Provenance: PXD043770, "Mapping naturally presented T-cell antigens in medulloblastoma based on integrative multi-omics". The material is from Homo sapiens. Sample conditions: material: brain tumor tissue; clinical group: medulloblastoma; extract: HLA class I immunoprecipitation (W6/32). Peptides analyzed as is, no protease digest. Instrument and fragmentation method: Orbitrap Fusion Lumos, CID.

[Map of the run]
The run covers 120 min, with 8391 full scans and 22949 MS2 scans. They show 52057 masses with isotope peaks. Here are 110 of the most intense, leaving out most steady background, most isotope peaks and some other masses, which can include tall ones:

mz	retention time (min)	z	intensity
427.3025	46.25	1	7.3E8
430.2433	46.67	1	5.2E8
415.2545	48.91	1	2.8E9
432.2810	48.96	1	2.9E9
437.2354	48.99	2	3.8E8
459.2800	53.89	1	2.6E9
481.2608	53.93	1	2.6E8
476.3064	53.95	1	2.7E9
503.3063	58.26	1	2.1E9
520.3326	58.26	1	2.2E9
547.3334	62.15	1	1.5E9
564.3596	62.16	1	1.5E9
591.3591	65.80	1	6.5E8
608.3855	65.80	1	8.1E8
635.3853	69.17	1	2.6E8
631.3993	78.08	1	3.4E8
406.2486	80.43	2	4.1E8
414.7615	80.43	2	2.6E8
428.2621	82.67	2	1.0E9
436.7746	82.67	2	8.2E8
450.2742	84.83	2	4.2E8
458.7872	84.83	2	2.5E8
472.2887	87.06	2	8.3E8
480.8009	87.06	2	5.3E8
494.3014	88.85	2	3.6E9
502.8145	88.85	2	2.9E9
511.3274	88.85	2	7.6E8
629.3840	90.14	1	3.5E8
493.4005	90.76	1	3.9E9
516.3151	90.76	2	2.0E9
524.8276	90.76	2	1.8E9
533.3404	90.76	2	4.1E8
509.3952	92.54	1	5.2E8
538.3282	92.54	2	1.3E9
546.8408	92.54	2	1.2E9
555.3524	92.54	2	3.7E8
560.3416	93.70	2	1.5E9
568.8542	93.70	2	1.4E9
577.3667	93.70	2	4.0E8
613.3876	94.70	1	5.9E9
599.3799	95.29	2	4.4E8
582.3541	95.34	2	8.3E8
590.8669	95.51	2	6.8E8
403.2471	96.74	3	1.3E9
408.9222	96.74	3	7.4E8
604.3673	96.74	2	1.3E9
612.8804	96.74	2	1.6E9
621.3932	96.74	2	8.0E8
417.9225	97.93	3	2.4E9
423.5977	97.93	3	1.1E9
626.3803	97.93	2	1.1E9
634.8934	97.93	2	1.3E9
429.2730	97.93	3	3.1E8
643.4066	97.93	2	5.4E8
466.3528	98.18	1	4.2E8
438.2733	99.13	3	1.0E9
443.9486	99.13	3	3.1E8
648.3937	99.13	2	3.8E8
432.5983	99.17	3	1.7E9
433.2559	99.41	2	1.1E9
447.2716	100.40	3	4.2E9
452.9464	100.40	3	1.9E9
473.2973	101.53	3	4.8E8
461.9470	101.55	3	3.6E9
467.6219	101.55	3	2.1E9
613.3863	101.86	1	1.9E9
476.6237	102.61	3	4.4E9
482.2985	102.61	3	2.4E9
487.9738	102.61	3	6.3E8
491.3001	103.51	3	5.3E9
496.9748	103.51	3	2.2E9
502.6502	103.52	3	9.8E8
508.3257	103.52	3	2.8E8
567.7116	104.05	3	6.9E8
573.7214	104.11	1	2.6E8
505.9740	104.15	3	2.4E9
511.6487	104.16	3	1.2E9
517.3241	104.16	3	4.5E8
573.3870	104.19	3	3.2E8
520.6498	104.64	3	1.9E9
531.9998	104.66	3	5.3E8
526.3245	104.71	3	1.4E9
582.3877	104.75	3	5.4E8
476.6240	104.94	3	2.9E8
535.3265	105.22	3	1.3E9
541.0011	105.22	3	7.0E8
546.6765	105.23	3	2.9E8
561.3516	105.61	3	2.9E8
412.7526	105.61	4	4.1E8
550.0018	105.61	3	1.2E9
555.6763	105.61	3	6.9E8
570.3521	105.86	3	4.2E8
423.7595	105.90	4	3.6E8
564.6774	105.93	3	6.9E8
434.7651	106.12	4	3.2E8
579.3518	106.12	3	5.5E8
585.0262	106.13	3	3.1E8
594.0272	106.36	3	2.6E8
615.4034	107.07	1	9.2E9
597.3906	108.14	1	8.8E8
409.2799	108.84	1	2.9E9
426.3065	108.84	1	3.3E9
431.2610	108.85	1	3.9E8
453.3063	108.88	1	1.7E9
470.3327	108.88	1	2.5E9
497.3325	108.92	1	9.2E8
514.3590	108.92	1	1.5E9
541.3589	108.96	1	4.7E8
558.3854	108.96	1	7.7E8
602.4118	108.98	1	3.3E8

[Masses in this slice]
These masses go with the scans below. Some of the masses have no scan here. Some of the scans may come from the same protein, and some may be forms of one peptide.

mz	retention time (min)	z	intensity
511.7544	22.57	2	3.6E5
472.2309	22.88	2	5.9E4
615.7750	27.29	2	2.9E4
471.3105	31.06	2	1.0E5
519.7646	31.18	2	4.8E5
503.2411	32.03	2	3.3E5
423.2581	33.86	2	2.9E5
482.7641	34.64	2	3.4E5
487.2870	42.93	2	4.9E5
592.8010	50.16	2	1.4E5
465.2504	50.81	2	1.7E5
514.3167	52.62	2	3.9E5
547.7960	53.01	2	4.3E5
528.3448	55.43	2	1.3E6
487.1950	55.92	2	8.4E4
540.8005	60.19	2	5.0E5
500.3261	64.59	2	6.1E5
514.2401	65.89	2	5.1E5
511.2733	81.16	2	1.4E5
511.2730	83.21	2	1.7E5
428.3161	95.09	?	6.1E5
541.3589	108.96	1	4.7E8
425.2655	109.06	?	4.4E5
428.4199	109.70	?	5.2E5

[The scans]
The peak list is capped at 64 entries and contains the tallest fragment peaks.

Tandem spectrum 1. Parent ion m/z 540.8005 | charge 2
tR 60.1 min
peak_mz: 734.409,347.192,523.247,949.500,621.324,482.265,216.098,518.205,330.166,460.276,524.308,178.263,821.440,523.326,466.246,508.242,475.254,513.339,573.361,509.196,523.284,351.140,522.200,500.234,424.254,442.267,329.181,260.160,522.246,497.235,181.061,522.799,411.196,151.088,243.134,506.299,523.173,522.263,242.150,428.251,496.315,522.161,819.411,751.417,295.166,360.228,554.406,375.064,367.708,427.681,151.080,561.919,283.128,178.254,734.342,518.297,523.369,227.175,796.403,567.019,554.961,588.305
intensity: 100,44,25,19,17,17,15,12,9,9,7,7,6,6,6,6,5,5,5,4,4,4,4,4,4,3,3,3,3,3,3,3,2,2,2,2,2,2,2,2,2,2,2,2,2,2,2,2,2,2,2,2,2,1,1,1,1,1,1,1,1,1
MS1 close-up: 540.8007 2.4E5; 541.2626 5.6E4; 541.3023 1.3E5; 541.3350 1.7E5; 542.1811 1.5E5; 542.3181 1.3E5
Proposed sequence: KSYELISQL
Assignment confidence: 99%
Source protein: Ras-like protein family member 11B (RASL11B, Q9BPW5)
Annotated peaks: 216.098 [int. SQ], 227.175 [int. LI], 242.150 [y2-H2O], 243.134 [y2-NH3], 260.160 [y2], 329.181 [y3-H2O], 330.166 [y3-NH3], 347.192 [y3], 367.708 [b6 2+], 442.267 [y4-H2O], 460.276 [y4], 466.246 [b8-H2O 2+], 475.254 [b8 2+], 508.242 [b4], 573.361 [y5], 621.324 [b5], 734.409 [b6], 821.440 [b7], 949.500 [b8]

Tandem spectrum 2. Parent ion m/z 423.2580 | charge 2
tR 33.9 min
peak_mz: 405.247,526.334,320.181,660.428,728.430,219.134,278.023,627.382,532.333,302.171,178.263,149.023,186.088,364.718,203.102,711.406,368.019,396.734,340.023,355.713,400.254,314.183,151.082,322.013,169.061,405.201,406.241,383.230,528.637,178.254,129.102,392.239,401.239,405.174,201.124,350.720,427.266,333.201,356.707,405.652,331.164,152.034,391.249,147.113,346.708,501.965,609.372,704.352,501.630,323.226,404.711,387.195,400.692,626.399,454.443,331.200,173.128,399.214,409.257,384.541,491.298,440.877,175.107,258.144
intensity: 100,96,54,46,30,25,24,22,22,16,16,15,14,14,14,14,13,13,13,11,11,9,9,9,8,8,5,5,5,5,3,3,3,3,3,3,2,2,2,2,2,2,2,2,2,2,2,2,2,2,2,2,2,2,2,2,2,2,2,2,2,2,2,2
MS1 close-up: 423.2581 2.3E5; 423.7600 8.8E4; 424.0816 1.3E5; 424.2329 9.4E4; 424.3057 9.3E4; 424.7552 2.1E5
Proposed sequence: GQKLVTTV
Assignment confidence: 99%
Source protein: Adenylyl cyclase-associated protein 1 (CAP1, Q01518)
Annotated peaks: 169.061 [b2-NH3], 175.107 [int. TT-CO], 186.088 [b2], 201.124 [y2-H2O], 203.102 [int. TT], 219.134 [y2], 302.171 [y3-H2O], 314.183 [b3], 320.181 [y3], 355.713 [b7-H2O 2+], 364.718 [b7 2+], 401.239 [y4-H2O], 409.257 [b4-H2O], 427.266 [b4], 526.334 [b5], 532.333 [y5], 609.372 [b6-H2O], 627.382 [b6], 660.428 [y6], 711.406 [b7-NH3], 728.430 [b7]

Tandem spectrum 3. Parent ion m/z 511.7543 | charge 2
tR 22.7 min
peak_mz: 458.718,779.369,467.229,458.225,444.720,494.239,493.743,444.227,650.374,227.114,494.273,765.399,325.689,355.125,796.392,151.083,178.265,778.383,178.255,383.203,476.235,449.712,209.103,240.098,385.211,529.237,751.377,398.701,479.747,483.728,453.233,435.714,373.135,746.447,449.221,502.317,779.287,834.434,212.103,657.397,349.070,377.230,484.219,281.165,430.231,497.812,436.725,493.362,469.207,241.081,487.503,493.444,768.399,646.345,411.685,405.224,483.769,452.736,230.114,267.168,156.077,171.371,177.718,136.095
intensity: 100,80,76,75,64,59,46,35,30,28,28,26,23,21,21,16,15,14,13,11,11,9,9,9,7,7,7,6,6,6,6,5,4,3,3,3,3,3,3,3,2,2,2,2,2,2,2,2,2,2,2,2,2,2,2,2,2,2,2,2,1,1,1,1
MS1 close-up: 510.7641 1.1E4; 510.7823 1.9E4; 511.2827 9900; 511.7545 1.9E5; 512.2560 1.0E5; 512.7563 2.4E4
Proposed sequence: QEDRPGLHA
Assignment confidence: 99%
Source protein: Lymphocyte-specific protein 1 (LSP1, P33241)
Annotated peaks: 209.103 [y2-H2O], 227.114 [y2], 230.114 [a2], 240.098 [b2-H2O], 241.081 [b2-NH3], 325.689 [y6 2+], 355.125 [b3-H2O], 373.135 [b3], 383.203 [y7 2+], 398.701 [b7 2+], 405.224 [int. PGLH], 458.225 [b8-H2O 2+], 458.718 [b8-NH3 2+], 467.229 [b8 2+], 494.273 [y5], 529.237 [b4], 650.374 [y6], 765.399 [y7], 768.399 [a7], 778.383 [b7-H2O], 779.369 [b7-NH3], 796.392 [b7]

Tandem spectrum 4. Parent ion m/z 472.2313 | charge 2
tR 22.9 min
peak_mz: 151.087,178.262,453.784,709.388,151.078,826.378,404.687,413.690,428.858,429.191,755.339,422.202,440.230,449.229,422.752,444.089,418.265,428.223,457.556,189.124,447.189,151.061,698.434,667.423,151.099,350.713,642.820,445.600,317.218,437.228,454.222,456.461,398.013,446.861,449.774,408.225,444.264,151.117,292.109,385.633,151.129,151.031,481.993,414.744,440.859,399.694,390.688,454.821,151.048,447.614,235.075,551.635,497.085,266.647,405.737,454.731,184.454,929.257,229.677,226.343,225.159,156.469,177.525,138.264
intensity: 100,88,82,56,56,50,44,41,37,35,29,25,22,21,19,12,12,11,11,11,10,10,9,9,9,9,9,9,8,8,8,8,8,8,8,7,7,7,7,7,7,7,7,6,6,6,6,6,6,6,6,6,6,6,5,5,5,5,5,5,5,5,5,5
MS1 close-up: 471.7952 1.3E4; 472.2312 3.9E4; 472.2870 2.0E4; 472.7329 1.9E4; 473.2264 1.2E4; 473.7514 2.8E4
Proposed sequence: SM[Oxidation]YQTKAV
Assignment confidence: 99%
Source protein: Protein lifeguard 3 (TMBIM1, Q969X1)
Annotated peaks: 189.124 [y2], 235.075 [b2], 317.218 [y3], 404.687 [b7-H2O 2+], 413.690 [b7 2+], 418.265 [y4], 440.230 [parent-CH4SO 2+], 709.388 [y6], 755.339 [b6], 826.378 [b7]

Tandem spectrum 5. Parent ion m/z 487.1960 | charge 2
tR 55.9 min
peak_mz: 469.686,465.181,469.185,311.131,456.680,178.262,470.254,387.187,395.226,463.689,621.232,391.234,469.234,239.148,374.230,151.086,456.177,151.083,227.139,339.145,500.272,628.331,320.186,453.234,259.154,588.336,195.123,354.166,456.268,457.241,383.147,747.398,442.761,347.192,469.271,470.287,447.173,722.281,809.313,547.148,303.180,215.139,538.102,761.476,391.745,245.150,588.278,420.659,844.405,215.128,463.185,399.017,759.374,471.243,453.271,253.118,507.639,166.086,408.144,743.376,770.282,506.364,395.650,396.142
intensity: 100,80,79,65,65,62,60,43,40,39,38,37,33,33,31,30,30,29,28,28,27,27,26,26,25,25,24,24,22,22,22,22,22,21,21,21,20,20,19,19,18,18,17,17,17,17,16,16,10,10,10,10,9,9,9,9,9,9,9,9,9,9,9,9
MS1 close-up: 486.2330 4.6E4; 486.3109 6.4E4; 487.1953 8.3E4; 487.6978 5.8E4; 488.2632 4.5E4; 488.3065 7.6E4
Proposed sequence: no peptide assigned

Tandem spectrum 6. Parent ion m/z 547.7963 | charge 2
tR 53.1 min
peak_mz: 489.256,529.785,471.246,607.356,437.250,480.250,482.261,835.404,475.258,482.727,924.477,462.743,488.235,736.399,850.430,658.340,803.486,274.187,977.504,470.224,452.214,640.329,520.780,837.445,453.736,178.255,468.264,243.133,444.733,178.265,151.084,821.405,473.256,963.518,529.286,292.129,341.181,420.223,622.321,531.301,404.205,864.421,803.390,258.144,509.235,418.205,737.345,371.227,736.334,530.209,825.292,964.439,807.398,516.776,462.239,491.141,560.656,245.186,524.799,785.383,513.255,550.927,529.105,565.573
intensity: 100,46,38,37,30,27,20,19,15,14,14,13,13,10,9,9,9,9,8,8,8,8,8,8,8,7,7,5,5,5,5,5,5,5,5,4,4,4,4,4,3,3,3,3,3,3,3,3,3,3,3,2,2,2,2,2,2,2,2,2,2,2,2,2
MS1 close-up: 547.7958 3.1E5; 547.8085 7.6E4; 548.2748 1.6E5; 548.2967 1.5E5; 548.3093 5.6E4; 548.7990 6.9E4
Proposed sequence: GLSTEGIYRV
Assignment confidence: 99%
Source protein: Rho GTPase-activating protein 35 (ARHGAP35, Q9NRY4)
Annotated peaks: 258.144 [b3], 274.187 [y2], 341.181 [b4-H2O], 420.223 [y3-NH3], 437.250 [y3], 453.736 [y8-H2O 2+], 462.743 [y8 2+], 470.224 [b5-H2O], 480.250 [b9-H2O 2+], 488.235 [b5], 489.256 [b9 2+], 607.356 [y5], 640.329 [b7-H2O], 658.340 [b7], 736.399 [y6], 803.390 [b8-H2O], 821.405 [b8], 837.445 [y7], 924.477 [y8], 977.504 [b9]

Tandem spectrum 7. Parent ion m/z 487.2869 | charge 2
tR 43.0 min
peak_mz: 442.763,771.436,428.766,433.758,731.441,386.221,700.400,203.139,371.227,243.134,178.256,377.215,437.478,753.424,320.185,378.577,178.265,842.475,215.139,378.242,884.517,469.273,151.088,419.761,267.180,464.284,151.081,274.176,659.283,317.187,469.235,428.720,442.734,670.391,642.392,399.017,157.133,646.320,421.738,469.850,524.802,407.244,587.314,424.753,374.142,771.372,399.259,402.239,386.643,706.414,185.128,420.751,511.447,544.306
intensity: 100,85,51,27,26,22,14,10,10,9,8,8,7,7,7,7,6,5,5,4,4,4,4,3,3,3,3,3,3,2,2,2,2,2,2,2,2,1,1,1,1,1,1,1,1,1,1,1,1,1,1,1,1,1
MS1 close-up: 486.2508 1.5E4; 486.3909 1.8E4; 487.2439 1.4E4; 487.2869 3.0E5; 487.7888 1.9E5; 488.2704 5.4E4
Proposed sequence: IESRTLAIA
Assignment confidence: 99%
Source protein: Perilipin-2 (PLIN2, Q99541)
Annotated peaks: 185.128 [y2-H2O], 203.139 [y2], 215.139 [a2], 243.134 [b2], 274.176 [y3], 377.215 [b7-H2O 2+], 386.221 [b7 2+], 399.259 [int. TLAI], 421.738 [y8-H2O 2+], 433.758 [b8-H2O 2+], 442.763 [b8 2+], 587.314 [b5], 700.400 [b6], 731.441 [y7], 753.424 [b7-H2O], 771.436 [b7], 842.475 [y8-H2O], 884.517 [b8]

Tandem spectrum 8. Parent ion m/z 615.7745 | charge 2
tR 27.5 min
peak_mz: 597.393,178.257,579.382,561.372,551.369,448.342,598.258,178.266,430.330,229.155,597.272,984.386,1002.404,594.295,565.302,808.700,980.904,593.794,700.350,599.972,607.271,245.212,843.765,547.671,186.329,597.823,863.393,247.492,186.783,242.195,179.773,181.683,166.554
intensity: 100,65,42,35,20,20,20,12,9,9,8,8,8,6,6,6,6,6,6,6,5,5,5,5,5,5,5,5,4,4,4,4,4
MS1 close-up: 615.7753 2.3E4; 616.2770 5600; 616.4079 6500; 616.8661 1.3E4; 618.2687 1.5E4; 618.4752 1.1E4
Proposed sequence: no reliable match

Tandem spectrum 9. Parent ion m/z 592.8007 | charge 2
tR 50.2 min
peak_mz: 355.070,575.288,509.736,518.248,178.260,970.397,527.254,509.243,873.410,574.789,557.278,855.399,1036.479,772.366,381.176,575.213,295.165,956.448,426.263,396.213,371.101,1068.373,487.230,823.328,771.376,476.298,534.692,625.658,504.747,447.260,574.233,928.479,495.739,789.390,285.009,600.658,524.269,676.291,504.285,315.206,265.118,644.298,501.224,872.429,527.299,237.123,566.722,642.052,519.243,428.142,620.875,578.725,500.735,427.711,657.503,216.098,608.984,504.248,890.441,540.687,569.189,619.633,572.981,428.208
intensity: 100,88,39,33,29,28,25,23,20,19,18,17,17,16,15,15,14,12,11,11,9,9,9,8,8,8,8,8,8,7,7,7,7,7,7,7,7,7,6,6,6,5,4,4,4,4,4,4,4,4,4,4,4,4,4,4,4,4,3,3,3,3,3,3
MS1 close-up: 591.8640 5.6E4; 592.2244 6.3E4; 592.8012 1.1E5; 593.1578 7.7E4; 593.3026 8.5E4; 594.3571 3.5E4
Proposed sequence: QQKEFQTYI
Assignment confidence: 99%
Source protein: WD repeat and FYVE domain-containing protein 3 (WDFY3, Q8IZQ1)
Annotated peaks: 295.165 [y2], 396.213 [y3], 518.248 [b8-H2O 2+], 524.269 [y4], 527.254 [b8 2+], 644.298 [b5-NH3], 771.376 [b6-H2O], 772.366 [b6-NH3], 789.390 [b6], 872.429 [b7-H2O], 873.410 [b7-NH3], 890.441 [b7], 928.479 [y7], 1036.479 [b8-NH3]

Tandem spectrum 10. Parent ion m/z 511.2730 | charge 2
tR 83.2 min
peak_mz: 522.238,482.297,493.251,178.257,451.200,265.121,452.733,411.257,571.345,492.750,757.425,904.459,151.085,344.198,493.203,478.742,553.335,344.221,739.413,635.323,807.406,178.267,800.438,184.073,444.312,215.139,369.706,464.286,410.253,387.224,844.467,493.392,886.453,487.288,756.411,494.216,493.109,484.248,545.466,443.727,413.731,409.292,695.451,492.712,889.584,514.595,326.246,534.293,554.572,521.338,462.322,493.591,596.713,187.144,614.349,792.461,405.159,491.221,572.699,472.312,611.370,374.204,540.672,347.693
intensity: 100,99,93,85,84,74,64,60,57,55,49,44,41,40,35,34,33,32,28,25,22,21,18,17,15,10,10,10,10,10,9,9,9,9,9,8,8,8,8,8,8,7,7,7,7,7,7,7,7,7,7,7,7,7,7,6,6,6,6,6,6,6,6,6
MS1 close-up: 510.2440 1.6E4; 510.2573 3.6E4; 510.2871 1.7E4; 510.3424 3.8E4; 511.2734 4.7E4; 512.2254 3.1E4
Proposed sequence: TLATIAWM[Oxidation]V
Assignment confidence: 99%
Source protein: Glioma pathogenesis-related protein 1 (GLIPR1, P48060)
Annotated peaks: 187.144 [a2], 215.139 [b2], 265.121 [y2], 387.224 [b4], 405.159 [int. AWM[Oxidation]], 451.200 [y3], 482.297 [b5-H2O], 522.238 [y4], 553.335 [b6-H2O], 571.345 [b6], 635.323 [y5], 739.413 [b7-H2O], 757.425 [b7], 807.406 [y7], 886.453 [b8-H2O], 904.459 [b8]

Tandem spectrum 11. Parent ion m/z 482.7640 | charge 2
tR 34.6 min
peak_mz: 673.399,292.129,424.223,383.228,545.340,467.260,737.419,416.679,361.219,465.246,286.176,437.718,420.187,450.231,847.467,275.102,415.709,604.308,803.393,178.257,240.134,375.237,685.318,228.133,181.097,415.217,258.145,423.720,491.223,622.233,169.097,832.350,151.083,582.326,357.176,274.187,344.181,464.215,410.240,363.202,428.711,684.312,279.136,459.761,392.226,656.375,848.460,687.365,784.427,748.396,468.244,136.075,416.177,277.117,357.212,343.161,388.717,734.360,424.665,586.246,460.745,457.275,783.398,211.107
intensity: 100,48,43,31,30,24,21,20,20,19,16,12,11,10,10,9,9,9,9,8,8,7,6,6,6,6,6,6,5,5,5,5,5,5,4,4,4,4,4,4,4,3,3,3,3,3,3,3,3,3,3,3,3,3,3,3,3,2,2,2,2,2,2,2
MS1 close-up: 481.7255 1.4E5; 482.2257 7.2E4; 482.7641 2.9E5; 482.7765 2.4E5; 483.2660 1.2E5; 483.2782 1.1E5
Proposed sequence: YQQALSRV
Assignment confidence: 99%
Source protein: Perilipin-2 (PLIN2, Q99541)
Annotated peaks: 136.075 [Imm-Y], 274.187 [y2], 275.102 [b2-NH3], 292.129 [b2], 361.219 [y3], 392.226 [y7-H2O 2+], 415.217 [b7-H2O 2+], 415.709 [b7-NH3 2+], 420.187 [b3], 424.223 [b7 2+], 457.275 [y4-NH3], 491.223 [b4], 545.340 [y5], 604.308 [b5], 656.375 [y6-NH3], 673.399 [y6], 784.427 [y7-NH3]
Probably mixed in: KEQVPPPAV/2 at m/z 482.78, with 258.145 [b2], 286.176 [y3], 383.228 [y4], 582.326 [b5], 847.467 [b8]

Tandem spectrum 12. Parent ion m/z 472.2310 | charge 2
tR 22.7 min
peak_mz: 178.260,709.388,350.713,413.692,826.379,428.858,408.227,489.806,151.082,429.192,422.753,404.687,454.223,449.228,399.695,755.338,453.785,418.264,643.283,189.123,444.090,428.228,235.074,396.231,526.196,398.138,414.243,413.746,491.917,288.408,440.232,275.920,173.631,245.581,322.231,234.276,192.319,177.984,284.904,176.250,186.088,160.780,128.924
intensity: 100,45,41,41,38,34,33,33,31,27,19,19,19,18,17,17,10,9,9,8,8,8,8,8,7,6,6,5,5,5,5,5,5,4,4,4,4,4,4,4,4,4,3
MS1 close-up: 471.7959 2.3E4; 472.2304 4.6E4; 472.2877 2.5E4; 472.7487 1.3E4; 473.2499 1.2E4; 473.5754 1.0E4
The same precursor as scan 4 and at about the same time. The peaks in common include scan 4's b2, b6, b7, b7 2+, y2, y4 and y6.
Proposed sequence: SM[Oxidation]YQTKAV
Assignment confidence: 99%
Source protein: Protein lifeguard 3 (TMBIM1, Q969X1)
Annotated peaks: 189.123 [y2], 235.074 [b2], 398.138 [b3], 404.687 [b7-H2O 2+], 413.692 [b7 2+], 418.264 [y4], 440.232 [parent-CH4SO 2+], 526.196 [b4], 709.388 [y6], 755.338 [b6], 826.379 [b7]

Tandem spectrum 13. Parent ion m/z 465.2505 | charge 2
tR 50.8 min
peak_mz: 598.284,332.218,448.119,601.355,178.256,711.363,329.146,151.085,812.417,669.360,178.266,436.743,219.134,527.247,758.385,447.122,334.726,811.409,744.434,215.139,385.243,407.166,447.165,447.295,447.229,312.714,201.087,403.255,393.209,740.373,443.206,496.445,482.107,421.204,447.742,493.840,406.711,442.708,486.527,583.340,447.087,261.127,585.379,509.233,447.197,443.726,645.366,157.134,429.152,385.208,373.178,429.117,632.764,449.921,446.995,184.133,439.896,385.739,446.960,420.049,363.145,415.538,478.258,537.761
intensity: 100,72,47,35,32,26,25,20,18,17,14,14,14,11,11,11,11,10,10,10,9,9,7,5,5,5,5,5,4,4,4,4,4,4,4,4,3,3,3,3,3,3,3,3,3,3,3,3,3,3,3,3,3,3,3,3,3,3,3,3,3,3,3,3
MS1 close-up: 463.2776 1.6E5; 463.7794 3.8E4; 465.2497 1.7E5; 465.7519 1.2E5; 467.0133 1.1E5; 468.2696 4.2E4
Proposed sequence: AEQPTALTV
Assignment confidence: 99%
Source protein: Neurobeachin-like protein 2 (NBEAL2, Q6ZNJ1)
Annotated peaks: 201.087 [b2], 215.139 [int. LT], 219.134 [y2], 329.146 [b3], 332.218 [y3], 385.243 [y4-H2O], 403.255 [y4], 509.233 [b5-H2O], 527.247 [b5], 583.340 [y6-H2O], 598.284 [b6], 601.355 [y6], 711.363 [b7], 812.417 [b8]

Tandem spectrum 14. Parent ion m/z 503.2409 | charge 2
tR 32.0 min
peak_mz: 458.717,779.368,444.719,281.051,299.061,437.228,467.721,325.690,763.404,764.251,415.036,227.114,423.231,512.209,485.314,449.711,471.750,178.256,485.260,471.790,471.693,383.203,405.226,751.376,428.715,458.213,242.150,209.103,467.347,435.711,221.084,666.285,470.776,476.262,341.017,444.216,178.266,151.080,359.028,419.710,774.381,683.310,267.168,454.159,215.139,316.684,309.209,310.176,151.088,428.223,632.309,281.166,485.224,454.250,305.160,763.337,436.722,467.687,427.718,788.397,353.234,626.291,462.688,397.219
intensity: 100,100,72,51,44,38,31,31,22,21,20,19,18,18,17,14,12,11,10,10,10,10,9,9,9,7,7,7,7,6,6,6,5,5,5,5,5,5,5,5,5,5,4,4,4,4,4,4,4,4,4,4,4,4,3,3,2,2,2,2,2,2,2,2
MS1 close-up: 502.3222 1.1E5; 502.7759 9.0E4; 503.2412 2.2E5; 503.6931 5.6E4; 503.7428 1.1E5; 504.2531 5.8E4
Compared with scan 3, this peptide measures about 17.03 Da lighter. Shared peaks include scan 3's y2, y6 2+ and y7 2+. Moved by the same mass, divided by the ion's charge: that scan's b4 to 512.209, b7 to 779.368, b8 2+ to 458.717.
Proposed sequence: [Gln->pyro-Glu]-QEDRPGLHA
Assignment confidence: 99%
Source protein: Lymphocyte-specific protein 1 (LSP1, P33241)
Annotated peaks: 209.103 [y2-H2O], 227.114 [y2], 325.690 [y6 2+], 383.203 [y7 2+], 397.219 [y4], 405.226 [int. PGLH], 449.711 [b8-H2O 2+], 458.717 [b8 2+], 512.209 [b4], 666.285 [b6], 751.376 [a7], 779.368 [b7]

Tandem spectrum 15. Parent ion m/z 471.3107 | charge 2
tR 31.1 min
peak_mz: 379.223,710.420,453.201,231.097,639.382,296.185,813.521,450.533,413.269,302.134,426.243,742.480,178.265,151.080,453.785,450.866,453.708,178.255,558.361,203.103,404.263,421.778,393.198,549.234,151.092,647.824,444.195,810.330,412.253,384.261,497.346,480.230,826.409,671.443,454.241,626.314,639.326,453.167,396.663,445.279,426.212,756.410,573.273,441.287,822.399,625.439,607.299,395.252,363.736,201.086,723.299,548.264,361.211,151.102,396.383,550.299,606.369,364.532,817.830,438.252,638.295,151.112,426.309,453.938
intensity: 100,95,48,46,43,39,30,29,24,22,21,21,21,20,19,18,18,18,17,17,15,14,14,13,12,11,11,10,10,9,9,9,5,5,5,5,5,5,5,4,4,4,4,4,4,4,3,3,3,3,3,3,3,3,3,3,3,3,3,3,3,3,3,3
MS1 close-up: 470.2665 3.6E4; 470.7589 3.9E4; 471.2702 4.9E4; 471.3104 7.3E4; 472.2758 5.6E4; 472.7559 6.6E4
Proposed sequence: KAAILKAQV
Assignment confidence: 90%
Source protein: Small nuclear ribonucleoprotein Sm D3 (SNRPD3, P62318)
Annotated peaks: 384.261 [b4], 404.263 [b8-NH3 2+], 445.279 [y4], 497.346 [b5], 558.361 [y5], 625.439 [b6], 671.443 [y6], 742.480 [y7], 813.521 [y8]
Probably mixed in: TEAPLNPKA/2 at m/z 470.76, with 231.097 [b2], 302.134 [b3], 626.314 [b6], 639.382 [y6], 710.420 [y7]

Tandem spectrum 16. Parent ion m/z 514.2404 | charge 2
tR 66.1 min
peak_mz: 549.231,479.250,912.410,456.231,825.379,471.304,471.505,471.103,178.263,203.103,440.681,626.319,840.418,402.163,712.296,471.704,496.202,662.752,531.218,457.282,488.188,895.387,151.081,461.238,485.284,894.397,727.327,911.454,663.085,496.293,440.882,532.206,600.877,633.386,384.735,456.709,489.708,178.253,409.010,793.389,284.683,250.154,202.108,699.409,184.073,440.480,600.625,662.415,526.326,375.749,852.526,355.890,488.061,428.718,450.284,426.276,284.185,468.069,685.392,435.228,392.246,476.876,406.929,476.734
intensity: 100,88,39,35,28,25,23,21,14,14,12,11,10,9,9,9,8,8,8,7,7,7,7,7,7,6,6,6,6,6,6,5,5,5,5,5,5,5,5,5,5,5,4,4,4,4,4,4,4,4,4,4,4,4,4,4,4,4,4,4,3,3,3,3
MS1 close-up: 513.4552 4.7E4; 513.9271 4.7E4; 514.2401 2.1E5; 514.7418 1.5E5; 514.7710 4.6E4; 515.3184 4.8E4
Proposed sequence: SENAFYLSP
Assignment confidence: 99%
Source protein: Collagen alpha-3(VI) chain (COL6A3, P12111)
Annotated peaks: 203.103 [y2], 402.163 [b4], 461.238 [y4-H2O], 479.250 [y4], 531.218 [b5-H2O], 532.206 [b5-NH3], 549.231 [b5], 626.319 [y5], 712.296 [b6], 793.389 [y7-H2O], 825.379 [b7], 894.397 [b8-H2O], 895.387 [b8-NH3], 912.410 [b8]

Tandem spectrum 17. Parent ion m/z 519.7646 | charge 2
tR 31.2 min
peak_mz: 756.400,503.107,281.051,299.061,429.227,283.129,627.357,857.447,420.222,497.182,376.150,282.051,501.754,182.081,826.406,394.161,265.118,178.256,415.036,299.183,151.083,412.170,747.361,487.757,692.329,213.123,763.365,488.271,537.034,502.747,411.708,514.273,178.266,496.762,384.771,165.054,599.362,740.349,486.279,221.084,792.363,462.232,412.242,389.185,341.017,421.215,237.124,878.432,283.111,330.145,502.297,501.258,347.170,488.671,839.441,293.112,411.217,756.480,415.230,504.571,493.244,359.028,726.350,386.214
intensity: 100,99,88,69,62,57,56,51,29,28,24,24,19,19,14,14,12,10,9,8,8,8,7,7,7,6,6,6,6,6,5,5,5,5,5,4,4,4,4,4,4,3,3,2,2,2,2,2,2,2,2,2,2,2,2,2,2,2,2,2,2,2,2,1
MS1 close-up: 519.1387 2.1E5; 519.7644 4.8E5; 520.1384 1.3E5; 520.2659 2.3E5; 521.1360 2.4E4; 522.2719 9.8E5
Proposed sequence: AARSQLETY
Assignment confidence: 99%
Source protein: Protein Hook homolog 3 (HOOK3, Q86VS8)
Annotated peaks: 182.081 [y1], 265.118 [y2-H2O], 283.129 [y2], 299.183 [b3], 386.214 [b4], 394.161 [y3-H2O], 412.170 [y3], 420.222 [b8-H2O 2+], 429.227 [b8 2+], 486.279 [a5], 514.273 [b5], 599.362 [a6], 627.357 [b6], 740.349 [y6], 756.400 [b7], 839.441 [b8-H2O], 857.447 [b8], 878.432 [y7-H2O]

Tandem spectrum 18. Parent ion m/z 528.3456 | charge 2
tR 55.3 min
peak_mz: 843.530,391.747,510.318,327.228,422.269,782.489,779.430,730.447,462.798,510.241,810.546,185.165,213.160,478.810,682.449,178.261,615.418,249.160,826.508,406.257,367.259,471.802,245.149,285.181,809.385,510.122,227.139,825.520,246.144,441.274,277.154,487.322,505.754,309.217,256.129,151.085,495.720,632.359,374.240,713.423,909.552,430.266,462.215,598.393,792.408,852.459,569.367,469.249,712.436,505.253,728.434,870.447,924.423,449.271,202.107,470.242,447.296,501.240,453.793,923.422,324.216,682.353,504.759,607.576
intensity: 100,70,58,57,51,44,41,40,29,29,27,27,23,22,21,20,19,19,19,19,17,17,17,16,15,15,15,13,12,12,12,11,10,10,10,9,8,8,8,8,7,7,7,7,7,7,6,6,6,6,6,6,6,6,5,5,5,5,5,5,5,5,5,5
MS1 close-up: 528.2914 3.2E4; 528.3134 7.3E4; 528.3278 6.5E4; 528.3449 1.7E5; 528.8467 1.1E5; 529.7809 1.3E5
Proposed sequence: VLLDKIKNL
Assignment confidence: 99%
Source protein: Collagen alpha-3(VI) chain (COL6A3, P12111)
Annotated peaks: 185.165 [a2], 213.160 [b2], 246.144 [y2], 374.240 [y3], 422.269 [y7 2+], 441.274 [b4], 453.793 [b8-H2O 2+], 462.798 [b8 2+], 478.810 [y8 2+], 487.322 [y4], 569.367 [b5], 598.393 [y5-NH3], 615.418 [y5], 682.449 [b6], 712.436 [y6-H2O], 713.423 [y6-NH3], 730.447 [y6], 810.546 [b7], 825.520 [y7-H2O], 826.508 [y7-NH3], 843.530 [y7]

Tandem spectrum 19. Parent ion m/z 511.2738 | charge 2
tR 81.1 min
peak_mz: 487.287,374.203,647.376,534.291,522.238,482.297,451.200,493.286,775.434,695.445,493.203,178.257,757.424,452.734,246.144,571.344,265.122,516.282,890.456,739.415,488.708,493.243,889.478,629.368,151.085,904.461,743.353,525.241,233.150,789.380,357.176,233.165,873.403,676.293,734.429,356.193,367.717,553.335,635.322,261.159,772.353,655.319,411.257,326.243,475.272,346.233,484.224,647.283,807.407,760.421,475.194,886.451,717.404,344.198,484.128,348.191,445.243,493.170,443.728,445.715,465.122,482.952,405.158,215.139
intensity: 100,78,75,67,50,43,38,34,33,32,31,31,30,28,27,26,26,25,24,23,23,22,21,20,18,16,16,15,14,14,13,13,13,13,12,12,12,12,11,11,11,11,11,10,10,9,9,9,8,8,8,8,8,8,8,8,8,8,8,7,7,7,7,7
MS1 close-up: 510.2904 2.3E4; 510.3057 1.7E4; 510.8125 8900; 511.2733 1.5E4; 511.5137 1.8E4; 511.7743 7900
The same precursor as scan 10, but 2 min earlier. The peaks in common include that scan's b6, b7, b8, y2, y3, y4, y5 and y7.
Proposed sequence: TLATIAWM[Oxidation]V
Assignment confidence: 99%
Source protein: Glioma pathogenesis-related protein 1 (GLIPR1, P48060)
Annotated peaks: 215.139 [b2], 265.122 [y2], 405.158 [int. AWM[Oxidation]], 451.200 [y3], 482.297 [b5-H2O], 522.238 [y4], 553.335 [b6-H2O], 571.344 [b6], 635.322 [y5], 739.415 [b7-H2O], 757.424 [b7], 807.407 [y7], 886.451 [b8-H2O], 904.461 [b8]
Probably mixed in: FLSSVIQNL/2 at m/z 510.79, with 246.144 [y2], 261.159 [b2], 348.191 [b3], 374.203 [y3], 487.287 [y4], 534.291 [b5], 647.376 [b6], 760.421 [y7], 775.434 [b7], 889.478 [b8]

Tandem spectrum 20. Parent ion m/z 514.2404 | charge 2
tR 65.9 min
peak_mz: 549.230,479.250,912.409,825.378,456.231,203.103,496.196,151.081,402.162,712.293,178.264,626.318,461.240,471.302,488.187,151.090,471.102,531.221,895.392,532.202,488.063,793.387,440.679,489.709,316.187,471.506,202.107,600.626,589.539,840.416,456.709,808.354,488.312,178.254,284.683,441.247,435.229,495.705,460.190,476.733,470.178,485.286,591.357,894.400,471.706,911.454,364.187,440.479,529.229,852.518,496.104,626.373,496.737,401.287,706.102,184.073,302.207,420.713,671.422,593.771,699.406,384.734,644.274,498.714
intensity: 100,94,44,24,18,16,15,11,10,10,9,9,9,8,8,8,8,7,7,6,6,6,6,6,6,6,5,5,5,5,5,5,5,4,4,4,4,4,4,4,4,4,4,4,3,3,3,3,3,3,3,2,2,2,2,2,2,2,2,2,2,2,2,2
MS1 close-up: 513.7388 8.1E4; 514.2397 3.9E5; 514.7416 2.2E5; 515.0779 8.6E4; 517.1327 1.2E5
The same precursor as scan 16 and at about the same time. Shared peaks include scan 16's b4, b5, b6, b7, b8, y2, y4 and y5.
Proposed sequence: SENAFYLSP
Assignment confidence: 99%
Source protein: Collagen alpha-3(VI) chain (COL6A3, P12111)
Annotated peaks: 203.103 [y2], 316.187 [y3], 364.187 [int. YLS], 402.162 [b4], 461.240 [y4-H2O], 479.250 [y4], 531.221 [b5-H2O], 532.202 [b5-NH3], 549.230 [b5], 626.318 [y5], 712.293 [b6], 793.387 [y7-H2O], 808.354 [b7-NH3], 825.378 [b7], 894.400 [b8-H2O], 895.392 [b8-NH3], 912.409 [b8]

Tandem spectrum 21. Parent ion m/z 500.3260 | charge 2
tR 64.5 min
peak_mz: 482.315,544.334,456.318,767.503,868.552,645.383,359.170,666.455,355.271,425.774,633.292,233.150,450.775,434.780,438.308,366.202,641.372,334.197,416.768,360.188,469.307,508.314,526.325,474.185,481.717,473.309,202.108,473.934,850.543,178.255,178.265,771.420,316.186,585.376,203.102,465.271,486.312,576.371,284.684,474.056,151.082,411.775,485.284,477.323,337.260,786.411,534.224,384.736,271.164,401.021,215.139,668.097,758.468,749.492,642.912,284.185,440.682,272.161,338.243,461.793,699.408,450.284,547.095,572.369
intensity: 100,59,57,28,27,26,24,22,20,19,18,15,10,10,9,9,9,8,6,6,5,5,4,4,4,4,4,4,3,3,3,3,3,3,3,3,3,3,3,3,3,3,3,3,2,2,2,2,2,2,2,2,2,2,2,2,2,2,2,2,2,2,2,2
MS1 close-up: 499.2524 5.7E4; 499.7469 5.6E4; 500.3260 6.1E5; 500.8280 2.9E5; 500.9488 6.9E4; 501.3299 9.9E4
Proposed sequence: KLLTPITTL
Assignment confidence: 99%
Source protein: Collagen alpha-3(VI) chain (COL6A3, P12111)
Annotated peaks: 203.102 [int. TT], 215.139 [y2-H2O], 233.150 [y2], 316.186 [y3-H2O], 334.197 [y3], 337.260 [b3-H2O], 338.243 [b3-NH3], 355.271 [b3], 425.774 [b8-H2O 2+], 434.780 [b8 2+], 438.308 [b4-H2O], 456.318 [b4], 526.325 [y5-H2O], 544.334 [y5], 645.383 [y6], 666.455 [b6], 749.492 [b7-H2O], 758.468 [y7], 767.503 [b7], 850.543 [b8-H2O], 868.552 [b8]

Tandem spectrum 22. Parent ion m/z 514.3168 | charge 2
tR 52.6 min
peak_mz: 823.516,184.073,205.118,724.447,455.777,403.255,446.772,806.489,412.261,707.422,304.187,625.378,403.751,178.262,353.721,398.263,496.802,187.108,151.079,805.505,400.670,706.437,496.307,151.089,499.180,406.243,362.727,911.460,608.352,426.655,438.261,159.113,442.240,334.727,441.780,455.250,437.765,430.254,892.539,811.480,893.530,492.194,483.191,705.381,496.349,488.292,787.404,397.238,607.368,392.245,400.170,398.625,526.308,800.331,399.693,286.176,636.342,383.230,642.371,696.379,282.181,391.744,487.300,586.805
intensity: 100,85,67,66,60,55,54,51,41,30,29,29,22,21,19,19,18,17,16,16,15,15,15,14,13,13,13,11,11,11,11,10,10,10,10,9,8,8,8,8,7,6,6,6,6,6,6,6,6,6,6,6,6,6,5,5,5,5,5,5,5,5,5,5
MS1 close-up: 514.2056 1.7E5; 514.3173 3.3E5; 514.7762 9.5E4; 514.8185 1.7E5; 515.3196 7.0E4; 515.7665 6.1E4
Proposed sequence: QQRLVVVSV
Assignment confidence: 99%
Source protein: Cytosolic iron-sulfur assembly component 3 (CIAO3, Q9H6Q4)
Annotated peaks: 187.108 [y2-H2O], 205.118 [y2], 286.176 [y3-H2O], 304.187 [y3], 353.721 [b6-H2O 2+], 362.727 [b6 2+], 403.255 [y4], 403.751 [b7-NH3 2+], 412.261 [b7 2+], 446.772 [b8-H2O 2+], 455.777 [b8 2+], 526.308 [b4], 607.368 [b5-H2O], 608.352 [b5-NH3], 625.378 [b5], 706.437 [b6-H2O], 707.422 [b6-NH3], 724.447 [b6], 805.505 [b7-H2O], 806.489 [b7-NH3], 823.516 [b7], 892.539 [b8-H2O]

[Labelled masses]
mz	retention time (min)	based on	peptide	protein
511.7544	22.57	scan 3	QEDRPGLHA	LSP1
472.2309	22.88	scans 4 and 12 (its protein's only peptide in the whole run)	SM[Oxidation]YQTKAV	TMBIM1 (rests on one peptide)
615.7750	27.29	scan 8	no label	-
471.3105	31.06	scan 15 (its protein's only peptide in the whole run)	KAAILKAQV	SNRPD3 (rests on one peptide)
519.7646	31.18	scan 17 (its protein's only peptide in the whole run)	AARSQLETY	HOOK3 (rests on one peptide)
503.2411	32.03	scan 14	[Gln->pyro-Glu]-QEDRPGLHA	LSP1
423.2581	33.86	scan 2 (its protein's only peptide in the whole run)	GQKLVTTV	CAP1 (rests on one peptide)
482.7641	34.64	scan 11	YQQALSRV	PLIN2
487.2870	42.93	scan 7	IESRTLAIA	PLIN2
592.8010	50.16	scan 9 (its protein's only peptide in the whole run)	QQKEFQTYI	WDFY3 (rests on one peptide)
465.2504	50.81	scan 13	AEQPTALTV	NBEAL2
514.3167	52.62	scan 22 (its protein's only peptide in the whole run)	QQRLVVVSV	CIAO3 (rests on one peptide)
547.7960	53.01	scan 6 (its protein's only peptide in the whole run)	GLSTEGIYRV	ARHGAP35 (rests on one peptide)
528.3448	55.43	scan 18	VLLDKIKNL	COL6A3
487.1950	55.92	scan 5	no label	-
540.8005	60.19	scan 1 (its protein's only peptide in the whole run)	KSYELISQL	RASL11B (rests on one peptide)
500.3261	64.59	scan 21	KLLTPITTL	COL6A3
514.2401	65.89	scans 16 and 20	SENAFYLSP	COL6A3
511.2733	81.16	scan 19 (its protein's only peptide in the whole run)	TLATIAWM[Oxidation]V	GLIPR1 (rests on one peptide)
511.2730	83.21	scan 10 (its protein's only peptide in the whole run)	TLATIAWM[Oxidation]V	GLIPR1 (rests on one peptide)
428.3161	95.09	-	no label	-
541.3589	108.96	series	probably a PEG-type polymer or detergent, in a series with steps of C2H4O	-
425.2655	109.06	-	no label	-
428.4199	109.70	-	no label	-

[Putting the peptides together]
- Scans 7 and 11: 2 peptides of Perilipin-2 (PLIN2, Q99541). These scans cover residues 232-239 and 306-314 of its 437 residues.
- Scans 16, 18, 20 and 21: 3 peptides of Collagen alpha-3(VI) chain (COL6A3, P12111). These scans cover residues 1403-1411, 2468-2476 and 2822-2830 of its 3177 residues.